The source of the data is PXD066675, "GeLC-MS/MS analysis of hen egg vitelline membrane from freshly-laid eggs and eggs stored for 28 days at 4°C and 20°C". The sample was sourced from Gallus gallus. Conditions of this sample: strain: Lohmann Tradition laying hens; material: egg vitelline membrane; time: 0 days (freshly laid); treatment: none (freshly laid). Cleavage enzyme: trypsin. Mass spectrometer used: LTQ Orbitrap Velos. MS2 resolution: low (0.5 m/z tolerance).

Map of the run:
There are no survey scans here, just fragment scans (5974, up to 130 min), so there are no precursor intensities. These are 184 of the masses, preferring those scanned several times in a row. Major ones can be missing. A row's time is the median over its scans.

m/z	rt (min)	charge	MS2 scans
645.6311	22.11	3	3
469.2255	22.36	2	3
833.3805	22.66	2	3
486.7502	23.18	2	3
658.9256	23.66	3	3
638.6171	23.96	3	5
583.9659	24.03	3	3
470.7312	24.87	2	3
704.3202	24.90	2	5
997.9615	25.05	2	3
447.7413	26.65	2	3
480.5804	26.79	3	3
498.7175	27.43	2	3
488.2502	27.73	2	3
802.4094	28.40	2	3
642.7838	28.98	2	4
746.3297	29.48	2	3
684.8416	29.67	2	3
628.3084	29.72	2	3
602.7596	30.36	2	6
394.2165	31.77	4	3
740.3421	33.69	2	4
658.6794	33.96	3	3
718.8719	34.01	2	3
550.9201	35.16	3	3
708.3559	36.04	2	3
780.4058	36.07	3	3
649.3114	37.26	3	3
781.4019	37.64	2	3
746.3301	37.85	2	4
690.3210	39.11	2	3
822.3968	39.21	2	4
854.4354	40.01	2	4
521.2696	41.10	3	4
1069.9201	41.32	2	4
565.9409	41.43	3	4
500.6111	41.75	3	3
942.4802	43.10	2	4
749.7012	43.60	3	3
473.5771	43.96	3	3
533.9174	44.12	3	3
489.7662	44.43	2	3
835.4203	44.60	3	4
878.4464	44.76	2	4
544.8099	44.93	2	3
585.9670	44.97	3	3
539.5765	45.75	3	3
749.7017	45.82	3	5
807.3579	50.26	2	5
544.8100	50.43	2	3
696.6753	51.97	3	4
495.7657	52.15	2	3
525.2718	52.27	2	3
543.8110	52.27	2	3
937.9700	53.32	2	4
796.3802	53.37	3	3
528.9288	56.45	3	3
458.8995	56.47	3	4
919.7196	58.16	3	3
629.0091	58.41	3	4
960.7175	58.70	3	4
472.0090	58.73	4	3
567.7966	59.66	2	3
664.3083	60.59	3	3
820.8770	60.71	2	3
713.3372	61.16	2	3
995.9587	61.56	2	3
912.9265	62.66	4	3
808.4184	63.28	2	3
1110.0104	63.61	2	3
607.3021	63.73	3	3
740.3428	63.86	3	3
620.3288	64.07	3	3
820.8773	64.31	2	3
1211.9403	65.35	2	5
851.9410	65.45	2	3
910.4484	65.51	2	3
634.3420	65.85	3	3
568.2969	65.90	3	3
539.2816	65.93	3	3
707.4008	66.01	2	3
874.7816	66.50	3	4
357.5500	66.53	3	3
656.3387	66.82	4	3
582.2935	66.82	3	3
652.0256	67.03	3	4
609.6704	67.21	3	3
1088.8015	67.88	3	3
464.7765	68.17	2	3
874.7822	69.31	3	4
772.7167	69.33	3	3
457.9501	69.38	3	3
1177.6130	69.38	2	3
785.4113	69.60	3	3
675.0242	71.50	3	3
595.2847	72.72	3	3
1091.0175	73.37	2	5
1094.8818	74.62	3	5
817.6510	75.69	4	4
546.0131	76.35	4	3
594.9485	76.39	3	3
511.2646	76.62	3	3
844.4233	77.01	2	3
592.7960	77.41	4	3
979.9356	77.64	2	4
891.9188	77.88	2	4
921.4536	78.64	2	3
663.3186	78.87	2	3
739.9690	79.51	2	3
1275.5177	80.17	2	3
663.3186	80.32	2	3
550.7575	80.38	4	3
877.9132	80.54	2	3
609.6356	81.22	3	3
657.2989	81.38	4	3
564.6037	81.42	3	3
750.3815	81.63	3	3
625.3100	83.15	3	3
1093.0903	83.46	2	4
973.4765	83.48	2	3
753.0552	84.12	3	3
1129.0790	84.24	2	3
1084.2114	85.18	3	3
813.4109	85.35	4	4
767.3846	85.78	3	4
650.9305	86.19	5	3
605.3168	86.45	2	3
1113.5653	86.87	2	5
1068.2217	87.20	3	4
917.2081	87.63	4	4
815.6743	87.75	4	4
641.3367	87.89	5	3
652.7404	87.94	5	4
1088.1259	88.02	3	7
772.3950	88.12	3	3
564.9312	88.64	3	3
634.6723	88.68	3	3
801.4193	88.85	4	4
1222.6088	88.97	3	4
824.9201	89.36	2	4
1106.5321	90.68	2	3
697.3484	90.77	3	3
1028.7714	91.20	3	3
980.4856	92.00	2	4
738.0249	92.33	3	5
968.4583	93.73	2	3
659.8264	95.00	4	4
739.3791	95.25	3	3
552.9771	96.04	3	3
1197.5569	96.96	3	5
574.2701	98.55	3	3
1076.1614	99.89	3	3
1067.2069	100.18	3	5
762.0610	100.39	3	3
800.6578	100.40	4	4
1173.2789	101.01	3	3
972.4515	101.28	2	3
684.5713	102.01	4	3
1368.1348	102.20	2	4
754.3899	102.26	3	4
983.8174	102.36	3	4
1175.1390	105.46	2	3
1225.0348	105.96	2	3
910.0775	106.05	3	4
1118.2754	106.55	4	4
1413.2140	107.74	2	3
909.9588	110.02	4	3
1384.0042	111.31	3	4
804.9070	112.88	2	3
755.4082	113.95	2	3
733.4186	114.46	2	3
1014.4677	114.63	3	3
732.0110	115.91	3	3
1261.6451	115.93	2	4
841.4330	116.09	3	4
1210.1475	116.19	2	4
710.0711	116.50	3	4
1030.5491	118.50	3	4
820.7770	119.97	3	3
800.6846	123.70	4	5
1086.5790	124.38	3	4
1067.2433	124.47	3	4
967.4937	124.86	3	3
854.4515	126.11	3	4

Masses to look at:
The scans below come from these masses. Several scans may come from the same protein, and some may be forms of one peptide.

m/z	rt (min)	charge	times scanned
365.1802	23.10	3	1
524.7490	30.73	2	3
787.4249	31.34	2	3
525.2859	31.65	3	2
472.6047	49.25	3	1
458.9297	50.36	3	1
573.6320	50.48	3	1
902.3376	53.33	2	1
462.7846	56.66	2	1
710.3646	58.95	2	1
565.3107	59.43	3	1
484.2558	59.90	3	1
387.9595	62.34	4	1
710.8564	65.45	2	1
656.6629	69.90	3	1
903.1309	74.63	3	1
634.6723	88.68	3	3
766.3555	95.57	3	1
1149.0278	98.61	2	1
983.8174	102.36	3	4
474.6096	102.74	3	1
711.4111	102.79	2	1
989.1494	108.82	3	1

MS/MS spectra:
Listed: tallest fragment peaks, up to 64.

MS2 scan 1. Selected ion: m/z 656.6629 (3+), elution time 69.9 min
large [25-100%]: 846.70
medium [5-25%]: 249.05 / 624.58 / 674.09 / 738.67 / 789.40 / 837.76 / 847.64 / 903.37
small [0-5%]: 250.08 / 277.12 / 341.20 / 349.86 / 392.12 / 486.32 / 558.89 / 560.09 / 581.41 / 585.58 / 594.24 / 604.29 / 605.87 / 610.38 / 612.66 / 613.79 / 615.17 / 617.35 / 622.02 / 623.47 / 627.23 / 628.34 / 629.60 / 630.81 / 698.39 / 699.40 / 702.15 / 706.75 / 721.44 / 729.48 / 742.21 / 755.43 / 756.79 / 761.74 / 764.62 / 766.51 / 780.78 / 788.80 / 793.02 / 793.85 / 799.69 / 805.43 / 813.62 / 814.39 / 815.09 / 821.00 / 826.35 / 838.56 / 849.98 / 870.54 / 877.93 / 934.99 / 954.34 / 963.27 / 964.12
Labelled peaks: y11 2+ (624.58), y12 2+ (674.09), y13 2+ (738.67), y14 2+ (789.40), y15 2+ (846.70), a2 (249.05), b15 2+ or y15-H2O 2+ (837.76)
What it could be:
1. YIDTEVENAINGVKQM(ox)K (almost certain, 99%)
From: Clusterin (CLU, A0A8V0Y0J2)

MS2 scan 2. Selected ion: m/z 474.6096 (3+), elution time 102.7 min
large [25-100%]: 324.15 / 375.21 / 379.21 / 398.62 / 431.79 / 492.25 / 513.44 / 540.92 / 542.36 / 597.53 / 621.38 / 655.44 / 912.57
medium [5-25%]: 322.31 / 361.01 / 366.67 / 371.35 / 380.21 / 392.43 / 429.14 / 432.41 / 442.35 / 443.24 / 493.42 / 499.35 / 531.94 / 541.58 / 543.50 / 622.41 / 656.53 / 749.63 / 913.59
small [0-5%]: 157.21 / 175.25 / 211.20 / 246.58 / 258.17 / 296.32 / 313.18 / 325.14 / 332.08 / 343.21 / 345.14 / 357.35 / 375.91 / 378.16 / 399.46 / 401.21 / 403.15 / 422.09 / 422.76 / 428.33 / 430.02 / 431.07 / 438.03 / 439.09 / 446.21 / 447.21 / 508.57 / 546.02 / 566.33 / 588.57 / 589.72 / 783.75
Labelled peaks: y1 (175.25), y2 (322.31), y3 (379.21), y4 (492.25), y5 (621.38), y6 (749.63), y6 2+ (375.21), y9 2+ (540.92), y10 2+ (597.53), y10 3+ (398.62), y9-H2O 2+ (531.94), b2-H2O (211.20), b3-H2O (324.15), b6-H2O (655.44), b7-H2O 2+ (392.43), b9-H2O 2+ (513.44), y6-H2O 2+ or y6-NH3 2+ (366.67), y7 2+ or y11 3+ (431.79), y3 isotope (380.21), y4 isotope (493.42), y5 isotope (622.41), b6-H2O isotope (656.53)
What it could be:
1. EVLFAIKELGFR (almost certain, 99%)
From: Cochlin (COCH, O42163)

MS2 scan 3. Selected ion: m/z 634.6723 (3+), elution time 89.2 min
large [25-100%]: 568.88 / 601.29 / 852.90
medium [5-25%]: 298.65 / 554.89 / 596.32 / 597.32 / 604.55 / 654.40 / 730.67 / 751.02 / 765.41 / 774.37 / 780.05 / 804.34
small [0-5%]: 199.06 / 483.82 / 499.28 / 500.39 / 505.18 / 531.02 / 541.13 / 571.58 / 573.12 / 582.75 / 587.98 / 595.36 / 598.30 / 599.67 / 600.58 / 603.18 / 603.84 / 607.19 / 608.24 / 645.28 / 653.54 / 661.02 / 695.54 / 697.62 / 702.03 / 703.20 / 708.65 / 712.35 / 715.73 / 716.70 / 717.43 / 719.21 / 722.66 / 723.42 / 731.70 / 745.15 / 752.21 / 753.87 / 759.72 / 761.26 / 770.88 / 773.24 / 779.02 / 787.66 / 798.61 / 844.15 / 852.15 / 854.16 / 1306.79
Labelled peaks: y4 (499.28), y5 (596.32), y5 2+ (298.65), y6 (695.54), y12 2+ (702.03), y13 2+ (730.67), y14 2+ (804.34), y15 2+ (852.90), y15 3+ (568.88), y16 3+ (601.29), b10 2+ (531.02), b11 2+ (604.55), b14 2+ (751.02), y5 isotope (597.32)
What it could be:
1. TPPFGGFREAFVPPVQR (almost certain, 99%)
From: Clusterin (CLU, A0A8V0Y0J2)

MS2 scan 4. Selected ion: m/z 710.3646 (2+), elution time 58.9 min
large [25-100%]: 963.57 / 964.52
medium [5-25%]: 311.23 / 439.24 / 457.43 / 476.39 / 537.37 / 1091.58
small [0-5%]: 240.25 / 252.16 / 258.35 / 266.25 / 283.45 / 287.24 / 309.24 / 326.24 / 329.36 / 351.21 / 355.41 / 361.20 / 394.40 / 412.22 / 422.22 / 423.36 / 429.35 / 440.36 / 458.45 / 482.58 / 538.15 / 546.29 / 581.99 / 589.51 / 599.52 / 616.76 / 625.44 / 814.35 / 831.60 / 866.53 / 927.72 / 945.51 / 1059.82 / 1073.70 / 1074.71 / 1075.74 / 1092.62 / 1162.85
Labelled peaks: y3 (361.20), y4 (476.39), y5 (589.51), y7 (866.53), y8 (963.57), y8 2+ (482.58), y9 (1091.58), y9 2+ (546.29), y11 2+ (625.44), b4 (329.36), b5 (457.43), b3-H2O (240.25), b4-H2O (311.23), b5-H2O (439.24), a5 (429.35), y8 isotope (964.52), y9 isotope (1092.62)
What it could be:
1. GLSAQPYNLDSVR (almost certain, 99%)
From: Zona pellucida glycoprotein 1 (ZP1, A0A8V0Z7G6)

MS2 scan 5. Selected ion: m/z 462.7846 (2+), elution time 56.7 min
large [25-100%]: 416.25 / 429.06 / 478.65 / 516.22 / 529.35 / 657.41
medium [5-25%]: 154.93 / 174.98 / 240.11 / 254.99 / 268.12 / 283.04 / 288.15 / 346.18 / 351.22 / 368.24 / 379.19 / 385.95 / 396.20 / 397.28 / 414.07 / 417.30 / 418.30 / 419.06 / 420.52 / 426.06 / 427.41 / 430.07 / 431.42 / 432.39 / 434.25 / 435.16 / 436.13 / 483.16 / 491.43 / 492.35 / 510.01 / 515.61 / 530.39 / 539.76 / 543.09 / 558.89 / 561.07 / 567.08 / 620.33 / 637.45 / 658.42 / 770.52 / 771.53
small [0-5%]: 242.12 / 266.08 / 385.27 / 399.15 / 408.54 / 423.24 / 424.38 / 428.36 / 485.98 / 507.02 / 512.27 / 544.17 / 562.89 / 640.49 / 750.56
Labelled peaks: y1 (174.98), y2 (288.15), y3 (416.25), y4 (529.35), y5 (657.41), y6 (770.52), y6 2+ (385.95), y7 2+ (434.25), b2 (154.93), b3 (268.12), b4 (396.20), b6 (637.45), b7 (750.56), y3-NH3 (399.15), y4-NH3 (512.27), b4-NH3 (379.19), b5-NH3 (492.35), b6-NH3 (620.33), a3 (240.11), a4 (368.24), y3 isotope (417.30), y4 isotope (530.39), y5 isotope (658.42), y6 isotope (771.53)
What it could be:
1. GPLQLQLR (almost certain, 99%)
From: Zona pellucida glycoprotein 1 (ZP1, A0A8V0Z7G6)

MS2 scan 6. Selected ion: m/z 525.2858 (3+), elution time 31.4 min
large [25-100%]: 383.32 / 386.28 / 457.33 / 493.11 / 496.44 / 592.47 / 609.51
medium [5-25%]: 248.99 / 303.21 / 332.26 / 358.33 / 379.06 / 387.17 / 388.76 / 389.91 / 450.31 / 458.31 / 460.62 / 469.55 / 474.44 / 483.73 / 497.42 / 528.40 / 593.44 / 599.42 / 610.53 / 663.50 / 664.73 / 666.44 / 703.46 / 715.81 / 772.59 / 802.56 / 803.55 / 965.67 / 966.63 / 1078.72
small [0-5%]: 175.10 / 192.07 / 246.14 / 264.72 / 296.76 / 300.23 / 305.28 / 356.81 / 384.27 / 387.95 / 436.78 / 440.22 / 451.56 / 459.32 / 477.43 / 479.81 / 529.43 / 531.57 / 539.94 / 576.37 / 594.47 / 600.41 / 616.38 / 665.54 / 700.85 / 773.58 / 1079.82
Labelled peaks: y3 (383.32), y4 (496.44), y5 (609.51), y5 2+ (305.28), y6 (772.59), y8 2+ (479.81), b6 (616.38), b7 (703.46), b8 (802.56), b9 (965.67), b9 2+ (483.73), b10 (1078.72), b10 2+ (539.94), y5-NH3 (592.47), y9-H2O 2+ (528.40), b6-NH3 (599.42), y3 isotope (384.27), y4 isotope (497.42), y5-NH3 isotope (593.44), b6-NH3 isotope (600.41), y5 isotope (610.53), y6 isotope (773.58), b8 isotope (803.55), b9 isotope (966.63), b10 isotope (1079.82)
What it could be:
1. GSVTRDSVYILHAR (almost certain, 99%)
From: Zona pellucida glycoprotein 1 (ZP1, A0A8V0Z7G6)

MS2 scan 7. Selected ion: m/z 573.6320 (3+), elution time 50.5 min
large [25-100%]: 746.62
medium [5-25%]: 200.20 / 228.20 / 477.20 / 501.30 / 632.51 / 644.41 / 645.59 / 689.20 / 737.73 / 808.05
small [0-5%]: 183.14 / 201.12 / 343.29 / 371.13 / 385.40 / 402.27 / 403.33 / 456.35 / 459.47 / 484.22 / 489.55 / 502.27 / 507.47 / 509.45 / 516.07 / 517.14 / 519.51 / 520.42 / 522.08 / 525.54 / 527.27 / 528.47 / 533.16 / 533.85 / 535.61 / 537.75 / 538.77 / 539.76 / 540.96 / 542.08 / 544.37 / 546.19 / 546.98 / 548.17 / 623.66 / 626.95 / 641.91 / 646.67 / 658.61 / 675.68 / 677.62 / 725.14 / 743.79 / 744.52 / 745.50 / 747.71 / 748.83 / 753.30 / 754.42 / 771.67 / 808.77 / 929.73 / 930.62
Labelled peaks: y3 (402.27), y10 2+ (632.51), y11 2+ (689.20), y12 2+ (746.62), b2 (228.20), b3 (343.29), b4 (456.35), a2 (200.20)
What it could be:
1. NLDIERPTYTNLNR (more likely than not, 80%)
From: Tubulin alpha-1A chain (TUBA1A, P02552) (or a close relative), if the peptide is right

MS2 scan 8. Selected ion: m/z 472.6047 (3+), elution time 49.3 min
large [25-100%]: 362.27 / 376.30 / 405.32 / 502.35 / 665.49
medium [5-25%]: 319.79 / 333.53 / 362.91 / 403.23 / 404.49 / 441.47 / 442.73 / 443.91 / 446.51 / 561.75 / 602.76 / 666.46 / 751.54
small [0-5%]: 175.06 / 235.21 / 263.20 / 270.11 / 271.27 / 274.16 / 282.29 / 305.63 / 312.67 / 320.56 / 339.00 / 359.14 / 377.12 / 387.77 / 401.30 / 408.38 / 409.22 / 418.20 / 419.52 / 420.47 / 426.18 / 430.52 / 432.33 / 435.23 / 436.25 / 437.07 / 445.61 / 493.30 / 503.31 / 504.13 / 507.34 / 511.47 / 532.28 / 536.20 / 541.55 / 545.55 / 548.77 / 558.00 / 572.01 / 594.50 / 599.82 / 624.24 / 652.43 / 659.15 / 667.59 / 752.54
Labelled peaks: y2 (274.16), y3 (403.23), y4 (502.35), y5 (665.49), y5 2+ (333.53), b5 2+ (319.79), b6 (751.54), b6 2+ (376.30), y4 isotope (503.31), y5 isotope (666.46), b6 isotope (752.54)
What it could be:
1. (cam)-VLRDPIYVEVR (more likely than not, 65%)
2. VLRD(cam)PIYVEVR (less likely, 5%)
The site of the modification is ambiguous.
From: Zona pellucida glycoprotein 1 (ZP1, A0A8V0Z7G6), if the peptide is right

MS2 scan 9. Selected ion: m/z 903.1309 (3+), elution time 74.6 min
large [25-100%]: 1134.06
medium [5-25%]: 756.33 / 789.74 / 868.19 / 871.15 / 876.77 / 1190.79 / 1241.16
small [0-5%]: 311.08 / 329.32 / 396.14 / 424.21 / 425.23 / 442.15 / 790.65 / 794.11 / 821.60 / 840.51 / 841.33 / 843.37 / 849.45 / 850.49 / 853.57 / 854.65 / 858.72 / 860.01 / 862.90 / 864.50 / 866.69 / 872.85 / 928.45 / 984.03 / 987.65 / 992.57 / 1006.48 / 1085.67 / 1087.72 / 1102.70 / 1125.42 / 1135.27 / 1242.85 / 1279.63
Labelled peaks: y9 (987.65), y15 2+ (789.74), y16 2+ (871.15), y18 2+ (992.57), y21 2+ (1134.06), y21 3+ (756.33), b4-H2O (424.21), b4-H2O isotope (425.23)
What it could be:
1. VQTLPGQENYPAVHAN(deam)GIQSQVLSR (highly likely, 85%)
From: Cochlin (COCH, O42163)

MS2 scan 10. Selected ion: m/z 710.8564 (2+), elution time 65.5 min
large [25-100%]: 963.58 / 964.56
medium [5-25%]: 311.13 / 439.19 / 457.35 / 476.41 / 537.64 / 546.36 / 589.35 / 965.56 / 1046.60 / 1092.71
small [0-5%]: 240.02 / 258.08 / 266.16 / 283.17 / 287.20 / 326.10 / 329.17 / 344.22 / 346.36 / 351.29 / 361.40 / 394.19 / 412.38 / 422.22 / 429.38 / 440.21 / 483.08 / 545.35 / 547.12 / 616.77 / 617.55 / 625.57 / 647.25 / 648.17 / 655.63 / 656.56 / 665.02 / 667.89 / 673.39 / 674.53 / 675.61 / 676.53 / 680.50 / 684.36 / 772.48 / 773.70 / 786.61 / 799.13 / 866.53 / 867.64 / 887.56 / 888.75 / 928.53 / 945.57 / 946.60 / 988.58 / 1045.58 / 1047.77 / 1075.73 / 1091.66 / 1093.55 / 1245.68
Against scan 4, the neutral mass is about 0.98 Da heavier. Shared peaks include scan 4's b4, b5, y3, y4 and y5.
Labelled peaks: y3 (361.40), y4 (476.41), y5 (589.35), y7 (867.64), y8 (964.56), y9 (1092.71), b3 (258.08), b4 (329.17), b5 (457.35), b9 (945.57), b4-H2O (311.13), b5-H2O (439.19), a5 (429.38), y8 isotope (965.56), y9 isotope (1093.55)
What it could be:
1. GLSAQPYN(deam)LDSVR (highly likely, 90%)
From: Zona pellucida glycoprotein 1 (ZP1, A0A8V0Z7G6)

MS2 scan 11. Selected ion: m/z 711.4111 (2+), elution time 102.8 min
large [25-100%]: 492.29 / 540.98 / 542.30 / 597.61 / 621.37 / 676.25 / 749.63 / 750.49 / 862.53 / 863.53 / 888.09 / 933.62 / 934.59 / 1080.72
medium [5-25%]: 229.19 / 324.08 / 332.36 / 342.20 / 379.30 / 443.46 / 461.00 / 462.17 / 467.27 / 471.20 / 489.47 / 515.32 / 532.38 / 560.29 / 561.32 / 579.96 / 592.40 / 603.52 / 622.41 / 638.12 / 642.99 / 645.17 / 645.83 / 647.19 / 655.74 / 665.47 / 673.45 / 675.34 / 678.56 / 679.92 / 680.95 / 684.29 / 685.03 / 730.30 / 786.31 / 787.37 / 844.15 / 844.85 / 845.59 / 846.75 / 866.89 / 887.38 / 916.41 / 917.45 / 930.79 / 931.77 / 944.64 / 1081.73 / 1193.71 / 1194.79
The same neutral mass as scan 2, in a different charge state and at about the same time. Shared peaks include scan 2's y3, y4, y5, y6, y9 2+ and y10 2+.
Labelled peaks: y3 (379.30), y4 (492.29), y5 (621.37), y6 (749.63), y7 (862.53), y8 (933.62), y8 2+ (467.27), y9 (1080.72), y9 2+ (540.98), y10 (1193.71), y10 2+ (597.61), y11 2+ (647.19), b2 (229.19), b3 (342.20), b5 (560.29), b6 (673.45), y5-H2O (603.52), b5-H2O (542.30), a5 (532.38), b5 isotope (561.32), y5 isotope (622.41), y6 isotope (750.49), y7 isotope (863.53), y8 isotope (934.59), y9 isotope (1081.73), y10 isotope (1194.79)
What it could be:
1. EVLFAIKELGFR (almost certain, 99%)
From: Cochlin (COCH, O42163)

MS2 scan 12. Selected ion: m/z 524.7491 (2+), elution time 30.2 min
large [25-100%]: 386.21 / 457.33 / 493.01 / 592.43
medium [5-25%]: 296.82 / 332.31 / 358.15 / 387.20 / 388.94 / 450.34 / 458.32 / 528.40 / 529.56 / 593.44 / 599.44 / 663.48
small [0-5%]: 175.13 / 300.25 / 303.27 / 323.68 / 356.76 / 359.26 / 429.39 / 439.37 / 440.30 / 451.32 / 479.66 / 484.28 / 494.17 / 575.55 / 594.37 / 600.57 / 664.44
Labelled peaks: -
What it could be: no confident match

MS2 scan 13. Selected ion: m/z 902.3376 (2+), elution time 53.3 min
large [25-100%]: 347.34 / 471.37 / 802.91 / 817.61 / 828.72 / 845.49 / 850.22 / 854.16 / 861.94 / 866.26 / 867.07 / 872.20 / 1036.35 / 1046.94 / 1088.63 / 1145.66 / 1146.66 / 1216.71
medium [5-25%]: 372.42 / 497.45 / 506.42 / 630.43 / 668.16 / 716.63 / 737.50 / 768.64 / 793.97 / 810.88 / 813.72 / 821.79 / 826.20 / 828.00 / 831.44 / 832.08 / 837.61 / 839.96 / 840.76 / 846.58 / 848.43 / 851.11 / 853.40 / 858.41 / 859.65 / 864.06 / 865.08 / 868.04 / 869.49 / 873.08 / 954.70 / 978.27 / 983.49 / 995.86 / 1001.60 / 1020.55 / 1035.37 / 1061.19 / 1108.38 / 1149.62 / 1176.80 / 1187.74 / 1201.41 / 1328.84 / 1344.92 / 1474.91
Labelled peaks: y4 (506.42), y6 (768.64), y8 (1088.63), y9 (1145.66), y10 (1216.71), b3 (347.34), b7 (716.63), y9 isotope (1146.66)
What it could be:
1. DAC(cam)LQAGC(cam)C(cam)FDDTDR (highly likely, 90%)
From: Zona pellucida glycoprotein 1 (ZP1, A0A8V0Z7G6)

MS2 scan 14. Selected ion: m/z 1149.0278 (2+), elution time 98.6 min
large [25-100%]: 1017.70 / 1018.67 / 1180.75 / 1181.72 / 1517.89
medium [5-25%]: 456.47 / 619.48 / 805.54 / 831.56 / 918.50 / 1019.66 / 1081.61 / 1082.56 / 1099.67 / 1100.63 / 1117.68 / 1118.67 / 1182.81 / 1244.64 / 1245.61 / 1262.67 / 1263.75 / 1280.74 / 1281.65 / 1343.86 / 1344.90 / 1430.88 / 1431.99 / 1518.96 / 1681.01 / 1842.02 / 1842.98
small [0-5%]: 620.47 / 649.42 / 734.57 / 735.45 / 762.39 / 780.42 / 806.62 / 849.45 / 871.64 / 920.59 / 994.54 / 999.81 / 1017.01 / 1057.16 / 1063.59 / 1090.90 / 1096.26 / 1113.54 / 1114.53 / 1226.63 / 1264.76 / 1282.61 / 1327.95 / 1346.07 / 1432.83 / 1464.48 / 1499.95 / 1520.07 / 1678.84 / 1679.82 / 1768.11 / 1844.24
Labelled peaks: y4 (456.47), y5 (619.48), y6 (734.57), y7 (805.54), y8 (920.59), y9 (1017.70), y10 (1180.75), y11 (1343.86), y12 (1430.88), y13 (1517.89), y14 (1681.01), y15 (1768.11), y18 2+ (1057.16), b7 (780.42), b10 (1117.68), b11 (1280.74), b15 (1678.84), b16 (1842.02), y9-H2O (999.81), y13-H2O (1499.95), b7-H2O (762.39), b8-H2O (849.45), b10-H2O (1099.67), b11-H2O (1262.67), y5 isotope (620.47), y9 isotope (1018.67), b10-H2O isotope (1100.63), b10 isotope (1118.67), y10 isotope (1181.72), b11-H2O isotope (1263.75), b11 isotope (1281.65), y11 isotope (1344.90), y12 isotope (1431.99), y13 isotope (1518.96), b15 isotope (1679.82), b16 isotope (1842.98)
What it could be:
1. IATDESYSSYYPDADYPLVK (almost certain, 99%)
From: Zona pellucida glycoprotein 1 (ZP1, A0A8V0Z7G6)

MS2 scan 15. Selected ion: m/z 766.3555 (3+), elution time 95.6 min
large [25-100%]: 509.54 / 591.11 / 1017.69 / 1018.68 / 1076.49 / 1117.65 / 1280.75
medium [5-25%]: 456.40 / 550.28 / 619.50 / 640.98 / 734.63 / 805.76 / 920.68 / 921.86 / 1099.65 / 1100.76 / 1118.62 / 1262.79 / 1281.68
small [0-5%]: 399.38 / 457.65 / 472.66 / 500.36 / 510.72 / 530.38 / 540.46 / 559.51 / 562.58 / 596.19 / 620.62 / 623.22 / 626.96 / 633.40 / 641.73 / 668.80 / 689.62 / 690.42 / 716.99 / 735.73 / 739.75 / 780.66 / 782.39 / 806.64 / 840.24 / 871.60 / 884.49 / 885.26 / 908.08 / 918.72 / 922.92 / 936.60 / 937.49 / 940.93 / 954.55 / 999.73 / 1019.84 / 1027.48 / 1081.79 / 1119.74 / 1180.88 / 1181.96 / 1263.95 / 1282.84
The same neutral mass as scan 14, in a different charge state, but 3 min earlier. Recurring here: that scan's b11, y4, y5, y6, y7, y8, y9 and y10.
Labelled peaks: y4 (456.40), y5 (619.50), y6 (734.63), y7 (805.76), y8 (920.68), y9 (1017.69), y9 2+ (509.54), y10 (1180.88), y10 2+ (591.11), b9 (954.55), b10 (1117.65), b10 2+ (559.51), b11 (1280.75), b11 2+ (640.98), b15 2+ (840.24), b16 2+ (921.86), b9-H2O (936.60), b10-H2O (1099.65), b11-H2O (1262.79), y6 isotope (735.73), y7 isotope (806.64), b9-H2O isotope (937.49), y9 isotope (1018.68), b10-H2O isotope (1100.76), b10 isotope (1118.62), y10 isotope (1181.96), b11-H2O isotope (1263.95), b11 isotope (1281.68)
What it could be:
1. IATDESYSSYYPDADYPLVK (almost certain, 99%)
From: Zona pellucida glycoprotein 1 (ZP1, A0A8V0Z7G6)

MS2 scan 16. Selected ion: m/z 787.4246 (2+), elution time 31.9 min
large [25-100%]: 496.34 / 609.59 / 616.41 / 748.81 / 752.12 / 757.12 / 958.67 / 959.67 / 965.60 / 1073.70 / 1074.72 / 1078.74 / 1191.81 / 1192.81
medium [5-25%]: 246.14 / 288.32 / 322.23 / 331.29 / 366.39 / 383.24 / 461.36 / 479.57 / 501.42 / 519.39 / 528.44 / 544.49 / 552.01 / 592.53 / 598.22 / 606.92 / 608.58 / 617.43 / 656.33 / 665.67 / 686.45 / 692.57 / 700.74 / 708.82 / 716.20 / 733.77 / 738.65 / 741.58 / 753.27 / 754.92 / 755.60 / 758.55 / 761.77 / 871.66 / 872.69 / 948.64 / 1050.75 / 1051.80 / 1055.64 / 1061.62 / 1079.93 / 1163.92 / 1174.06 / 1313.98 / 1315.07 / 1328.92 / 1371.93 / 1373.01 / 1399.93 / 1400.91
The same neutral mass as scan 6, in a different charge state and at about the same time. Recurring here: scan 6's b6, b9, b10, y3, y4 and y5.
Labelled peaks: y2 (246.14), y3 (383.24), y4 (496.34), y5 (609.59), y7 (871.66), y8 (958.67), y9 (1073.70), b5 (501.42), b6 (616.41), b9 (965.60), b10 (1078.74), b11 (1191.81), b12 (1328.92), b13 (1399.93), y3-NH3 (366.39), y5-NH3 (592.53), y6-NH3 (755.60), y9-H2O (1055.64), b7-NH3 (686.45), b9-NH3 (948.64), b10-NH3 (1061.62), b6 isotope (617.43), y8 isotope (959.67), y9 isotope (1074.72), b10 isotope (1079.93), b11 isotope (1192.81)
What it could be:
1. GSVTRDSVYILHAR (almost certain, 99%)
From: Zona pellucida glycoprotein 1 (ZP1, A0A8V0Z7G6)

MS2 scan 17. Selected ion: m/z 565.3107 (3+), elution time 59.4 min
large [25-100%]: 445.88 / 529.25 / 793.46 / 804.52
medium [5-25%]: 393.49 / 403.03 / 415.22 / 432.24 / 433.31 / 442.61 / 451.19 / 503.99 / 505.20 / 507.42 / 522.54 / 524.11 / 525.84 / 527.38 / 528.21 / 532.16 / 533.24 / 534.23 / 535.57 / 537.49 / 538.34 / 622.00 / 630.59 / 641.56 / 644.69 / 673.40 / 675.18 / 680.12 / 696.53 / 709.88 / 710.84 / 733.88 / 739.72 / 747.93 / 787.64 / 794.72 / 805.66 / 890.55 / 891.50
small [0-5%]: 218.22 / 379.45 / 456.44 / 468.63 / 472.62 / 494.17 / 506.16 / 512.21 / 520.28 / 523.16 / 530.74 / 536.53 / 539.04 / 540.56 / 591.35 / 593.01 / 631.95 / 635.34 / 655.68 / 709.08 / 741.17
Labelled peaks: y2 (218.22), y5 (533.24), y6 (696.53), y7 (793.46), y8 (890.55), y8 2+ (445.88), y13 2+ (733.88), b6 (641.56), b7 (804.52), b7 2+ (403.03), b5 or y9 2+ (527.38), b7 isotope (805.66), y8 isotope (891.50)
What it could be:
1. VKVTVNYPPYISDAK (almost certain, 99%)
From: Protein CEPU-1 (Q90773)

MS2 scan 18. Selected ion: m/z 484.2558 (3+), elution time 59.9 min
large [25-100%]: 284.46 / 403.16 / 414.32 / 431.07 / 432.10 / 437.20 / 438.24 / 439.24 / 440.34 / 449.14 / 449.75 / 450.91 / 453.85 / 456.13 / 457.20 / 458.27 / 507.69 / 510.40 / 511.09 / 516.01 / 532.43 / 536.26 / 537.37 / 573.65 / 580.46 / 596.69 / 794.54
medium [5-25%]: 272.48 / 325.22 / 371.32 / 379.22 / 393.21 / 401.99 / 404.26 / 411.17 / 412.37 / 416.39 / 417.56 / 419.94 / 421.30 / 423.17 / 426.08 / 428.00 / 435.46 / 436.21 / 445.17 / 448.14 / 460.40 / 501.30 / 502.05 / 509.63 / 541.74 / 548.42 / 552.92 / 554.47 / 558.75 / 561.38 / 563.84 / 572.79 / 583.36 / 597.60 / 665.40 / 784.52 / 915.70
Labelled peaks: y3 (437.20), y4 (536.26), y9 2+ (510.40), b5 (432.10), b10 2+ (458.27), b11 2+ (507.69), b10-H2O 2+ (449.14), b12-H2O 2+ (580.46)
What it could be:
1. SSSAVPEGSLVYVR (highly likely, 90%)
From: Collagen alpha-1(XVIII) chain (A0A8V0ZQJ6)

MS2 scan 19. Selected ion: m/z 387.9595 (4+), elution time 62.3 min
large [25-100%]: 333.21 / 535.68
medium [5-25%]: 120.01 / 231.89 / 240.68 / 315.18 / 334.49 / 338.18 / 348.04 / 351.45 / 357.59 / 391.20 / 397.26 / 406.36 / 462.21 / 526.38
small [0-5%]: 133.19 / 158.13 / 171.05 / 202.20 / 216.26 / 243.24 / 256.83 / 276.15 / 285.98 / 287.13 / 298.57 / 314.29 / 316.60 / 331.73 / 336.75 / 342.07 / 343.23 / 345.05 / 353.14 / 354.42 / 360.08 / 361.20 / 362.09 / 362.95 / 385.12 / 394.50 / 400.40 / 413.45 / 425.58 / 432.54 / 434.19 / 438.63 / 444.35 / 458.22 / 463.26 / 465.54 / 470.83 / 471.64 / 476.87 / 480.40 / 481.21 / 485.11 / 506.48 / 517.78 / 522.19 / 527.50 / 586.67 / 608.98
Labelled peaks: y2 (276.15), y3 (333.21), b3 (338.18), b8 2+ (470.83), b9 2+ (535.68), b9 3+ (357.59), b10 3+ (406.36), y3-H2O (315.18), b6-H2O 2+ or b6-NH3 2+ (348.04), imm(F) (120.01)
What it could be:
1. TVHFKVLDEFGTR (almost certain, 99%)
From: Zona pellucida glycoprotein 1 (ZP1, A0A8V0Z7G6)

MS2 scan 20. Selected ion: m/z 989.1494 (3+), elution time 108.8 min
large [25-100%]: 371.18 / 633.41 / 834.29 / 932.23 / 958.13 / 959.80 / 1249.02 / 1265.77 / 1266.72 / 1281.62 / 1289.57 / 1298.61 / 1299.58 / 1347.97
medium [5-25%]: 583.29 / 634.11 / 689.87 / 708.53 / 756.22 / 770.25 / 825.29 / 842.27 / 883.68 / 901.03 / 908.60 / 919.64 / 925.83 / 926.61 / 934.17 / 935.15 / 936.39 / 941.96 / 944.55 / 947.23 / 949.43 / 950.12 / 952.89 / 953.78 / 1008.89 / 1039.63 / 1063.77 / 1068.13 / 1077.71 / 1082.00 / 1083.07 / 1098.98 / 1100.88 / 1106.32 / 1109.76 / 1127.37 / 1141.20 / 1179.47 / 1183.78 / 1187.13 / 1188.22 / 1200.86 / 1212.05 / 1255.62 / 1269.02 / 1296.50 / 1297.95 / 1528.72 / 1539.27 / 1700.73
Labelled peaks: y3 (371.18), y9 (1039.63), y11 (1265.77), y11 2+ (633.41), y12 2+ (689.87), y13 2+ (770.25), y14 2+ (834.29), y15 2+ (883.68), y16 2+ (934.17), y21 2+ (1187.13), y22 2+ (1269.02), y24 3+ (932.23), b6 (756.22), b15 (1700.73), b22 2+ (1249.02), b24 2+ (1347.97), y19-H2O 2+ (1068.13), b12-H2O (1281.62), b23-H2O 2+ or b23-NH3 2+ (1289.57), y11 isotope (1266.72)
What it could be:
1. ATPC(cam)YYGNTATVQC(cam)LPEGH(ox)FVLVVPR (more likely than not, 65%)
2. ATPC(cam)YYGNTATVQC(cam)LP(ox)EGHFVLVVPR (less likely, 5%)
The site of the modification is ambiguous.
From: Zona pellucida glycoprotein 1 (ZP1, A0A8V0Z7G6), if the peptide is right

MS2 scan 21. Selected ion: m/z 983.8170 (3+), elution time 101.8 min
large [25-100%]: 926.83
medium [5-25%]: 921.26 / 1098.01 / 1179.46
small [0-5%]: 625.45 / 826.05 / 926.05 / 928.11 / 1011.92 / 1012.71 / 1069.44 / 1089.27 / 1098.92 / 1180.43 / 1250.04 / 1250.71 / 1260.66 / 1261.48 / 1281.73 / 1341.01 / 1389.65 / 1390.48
Labelled peaks: y11 2+ (625.45), y20 2+ (1098.01), y21 2+ (1179.46), y24 3+ (926.83)
What it could be:
1. ATPC(cam)YYGNTATVQC(cam)LPEGHFVLVVPR (highly likely, 90%)
From: Zona pellucida glycoprotein 1 (ZP1, A0A8V0Z7G6)

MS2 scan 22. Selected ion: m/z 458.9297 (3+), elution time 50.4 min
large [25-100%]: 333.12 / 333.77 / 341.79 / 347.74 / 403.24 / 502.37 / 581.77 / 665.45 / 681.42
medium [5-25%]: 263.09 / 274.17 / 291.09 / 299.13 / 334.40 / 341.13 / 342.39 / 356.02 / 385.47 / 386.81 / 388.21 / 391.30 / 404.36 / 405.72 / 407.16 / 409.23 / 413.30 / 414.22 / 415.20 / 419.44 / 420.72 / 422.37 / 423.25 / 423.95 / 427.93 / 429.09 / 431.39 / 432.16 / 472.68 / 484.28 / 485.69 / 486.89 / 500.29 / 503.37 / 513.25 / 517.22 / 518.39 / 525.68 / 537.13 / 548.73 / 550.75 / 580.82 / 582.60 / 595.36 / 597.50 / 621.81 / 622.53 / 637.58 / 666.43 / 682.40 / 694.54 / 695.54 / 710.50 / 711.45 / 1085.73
Labelled peaks: y2 (274.17), y3 (403.24), y4 (502.37), y5 (665.45), y5 2+ (333.12), y9 2+ (581.77), b4 (484.28), b5 (597.50), b5 2+ (299.13), b6 (710.50), b6 2+ (356.02), b8 2+ (486.89), y4 isotope (503.37), y5 isotope (666.43), b6 isotope (711.45)
What it could be:
1. VLRDP(ox)IYVEVR (more likely than not, 65%)
From: Zona pellucida glycoprotein 1 (ZP1, A0A8V0Z7G6), if the peptide is right

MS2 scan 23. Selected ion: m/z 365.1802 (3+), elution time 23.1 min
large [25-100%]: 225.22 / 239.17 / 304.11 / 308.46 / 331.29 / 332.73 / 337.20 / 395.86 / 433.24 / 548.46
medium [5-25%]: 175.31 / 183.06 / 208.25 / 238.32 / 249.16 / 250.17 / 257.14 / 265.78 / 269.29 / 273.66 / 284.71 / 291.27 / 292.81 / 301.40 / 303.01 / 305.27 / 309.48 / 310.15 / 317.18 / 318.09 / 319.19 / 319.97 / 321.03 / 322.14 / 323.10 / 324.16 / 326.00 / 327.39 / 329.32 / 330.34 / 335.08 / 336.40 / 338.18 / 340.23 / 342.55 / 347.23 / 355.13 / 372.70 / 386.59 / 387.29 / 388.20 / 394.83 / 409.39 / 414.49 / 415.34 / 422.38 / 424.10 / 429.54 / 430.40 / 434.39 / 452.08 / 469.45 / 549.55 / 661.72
Labelled peaks: y1 (175.31), y2 (304.11), y4 2+ (273.66), y7 2+ (469.45), b4 (548.46), y5 2+ or b5 2+ (331.29), y6 2+ or b6 2+ (395.86), b3-H2O or y3-H2O (415.34), y3 or b3 (433.24), b4 isotope (549.55)
What it could be:
1. RFEDLEER (almost certain, 99%)
From: Clusterin (CLU, A0A8V0Y0J2)

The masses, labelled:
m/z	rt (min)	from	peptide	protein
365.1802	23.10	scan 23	RFEDLEER	CLU
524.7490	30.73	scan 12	unlabelled	-
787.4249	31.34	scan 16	GSVTRDSVYILHAR	ZP1
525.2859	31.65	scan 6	GSVTRDSVYILHAR	ZP1
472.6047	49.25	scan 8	(cam)-VLRDPIYVEVR (uncertain)	ZP1, if the peptide is right
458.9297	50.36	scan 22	VLRDP(ox)IYVEVR (uncertain)	ZP1, if the peptide is right
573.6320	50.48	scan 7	NLDIERPTYTNLNR (uncertain)	TUBA1A (or a close relative), if the peptide is right
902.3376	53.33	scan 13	DAC(cam)LQAGC(cam)C(cam)FDDTDR	ZP1
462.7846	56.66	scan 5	GPLQLQLR	ZP1
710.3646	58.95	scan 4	GLSAQPYNLDSVR	ZP1
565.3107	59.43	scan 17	VKVTVNYPPYISDAK	Protein CEPU-1 (Q90773)
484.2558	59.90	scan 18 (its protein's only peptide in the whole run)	SSSAVPEGSLVYVR	Collagen alpha-1(XVIII) chain (A0A8V0ZQJ6) (rests on one peptide)
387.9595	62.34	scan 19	TVHFKVLDEFGTR	ZP1
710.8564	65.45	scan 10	GLSAQPYN(deam)LDSVR	ZP1
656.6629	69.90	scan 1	YIDTEVENAINGVKQM(ox)K	CLU
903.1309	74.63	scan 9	VQTLPGQENYPAVHAN(deam)GIQSQVLSR	COCH
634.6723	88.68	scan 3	TPPFGGFREAFVPPVQR	CLU
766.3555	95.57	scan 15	IATDESYSSYYPDADYPLVK	ZP1
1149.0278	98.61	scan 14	IATDESYSSYYPDADYPLVK	ZP1
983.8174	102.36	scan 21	ATPC(cam)YYGNTATVQC(cam)LPEGHFVLVVPR	ZP1
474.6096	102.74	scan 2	EVLFAIKELGFR	COCH
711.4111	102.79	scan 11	EVLFAIKELGFR	COCH
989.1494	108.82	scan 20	ATPC(cam)YYGNTATVQC(cam)LPEGH(ox)FVLVVPR (uncertain)	ZP1, if the peptide is right

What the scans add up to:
- Scans 1, 3 and 23: 3 peptides of Clusterin (CLU, A0A8V0Y0J2). These scans cover residues 92-108, 223-230 and 258-274 of its 503 residues.
- Scans 2, 9 and 11: 2 peptides of Cochlin (COCH, O42163). These scans cover residues 88-112 and 224-235 of its 547 residues.
- Scans 4, 5, 6, 10, 13, 14, 15, 16, 19 and 21: 7 peptides of Zona pellucida glycoprotein 1 (ZP1, A0A8V0Z7G6). These scans cover residues 91-103, 664-717, 773-786 and 814-841 of its 1100 residues. Scans 8, 20 and 22 may belong here too.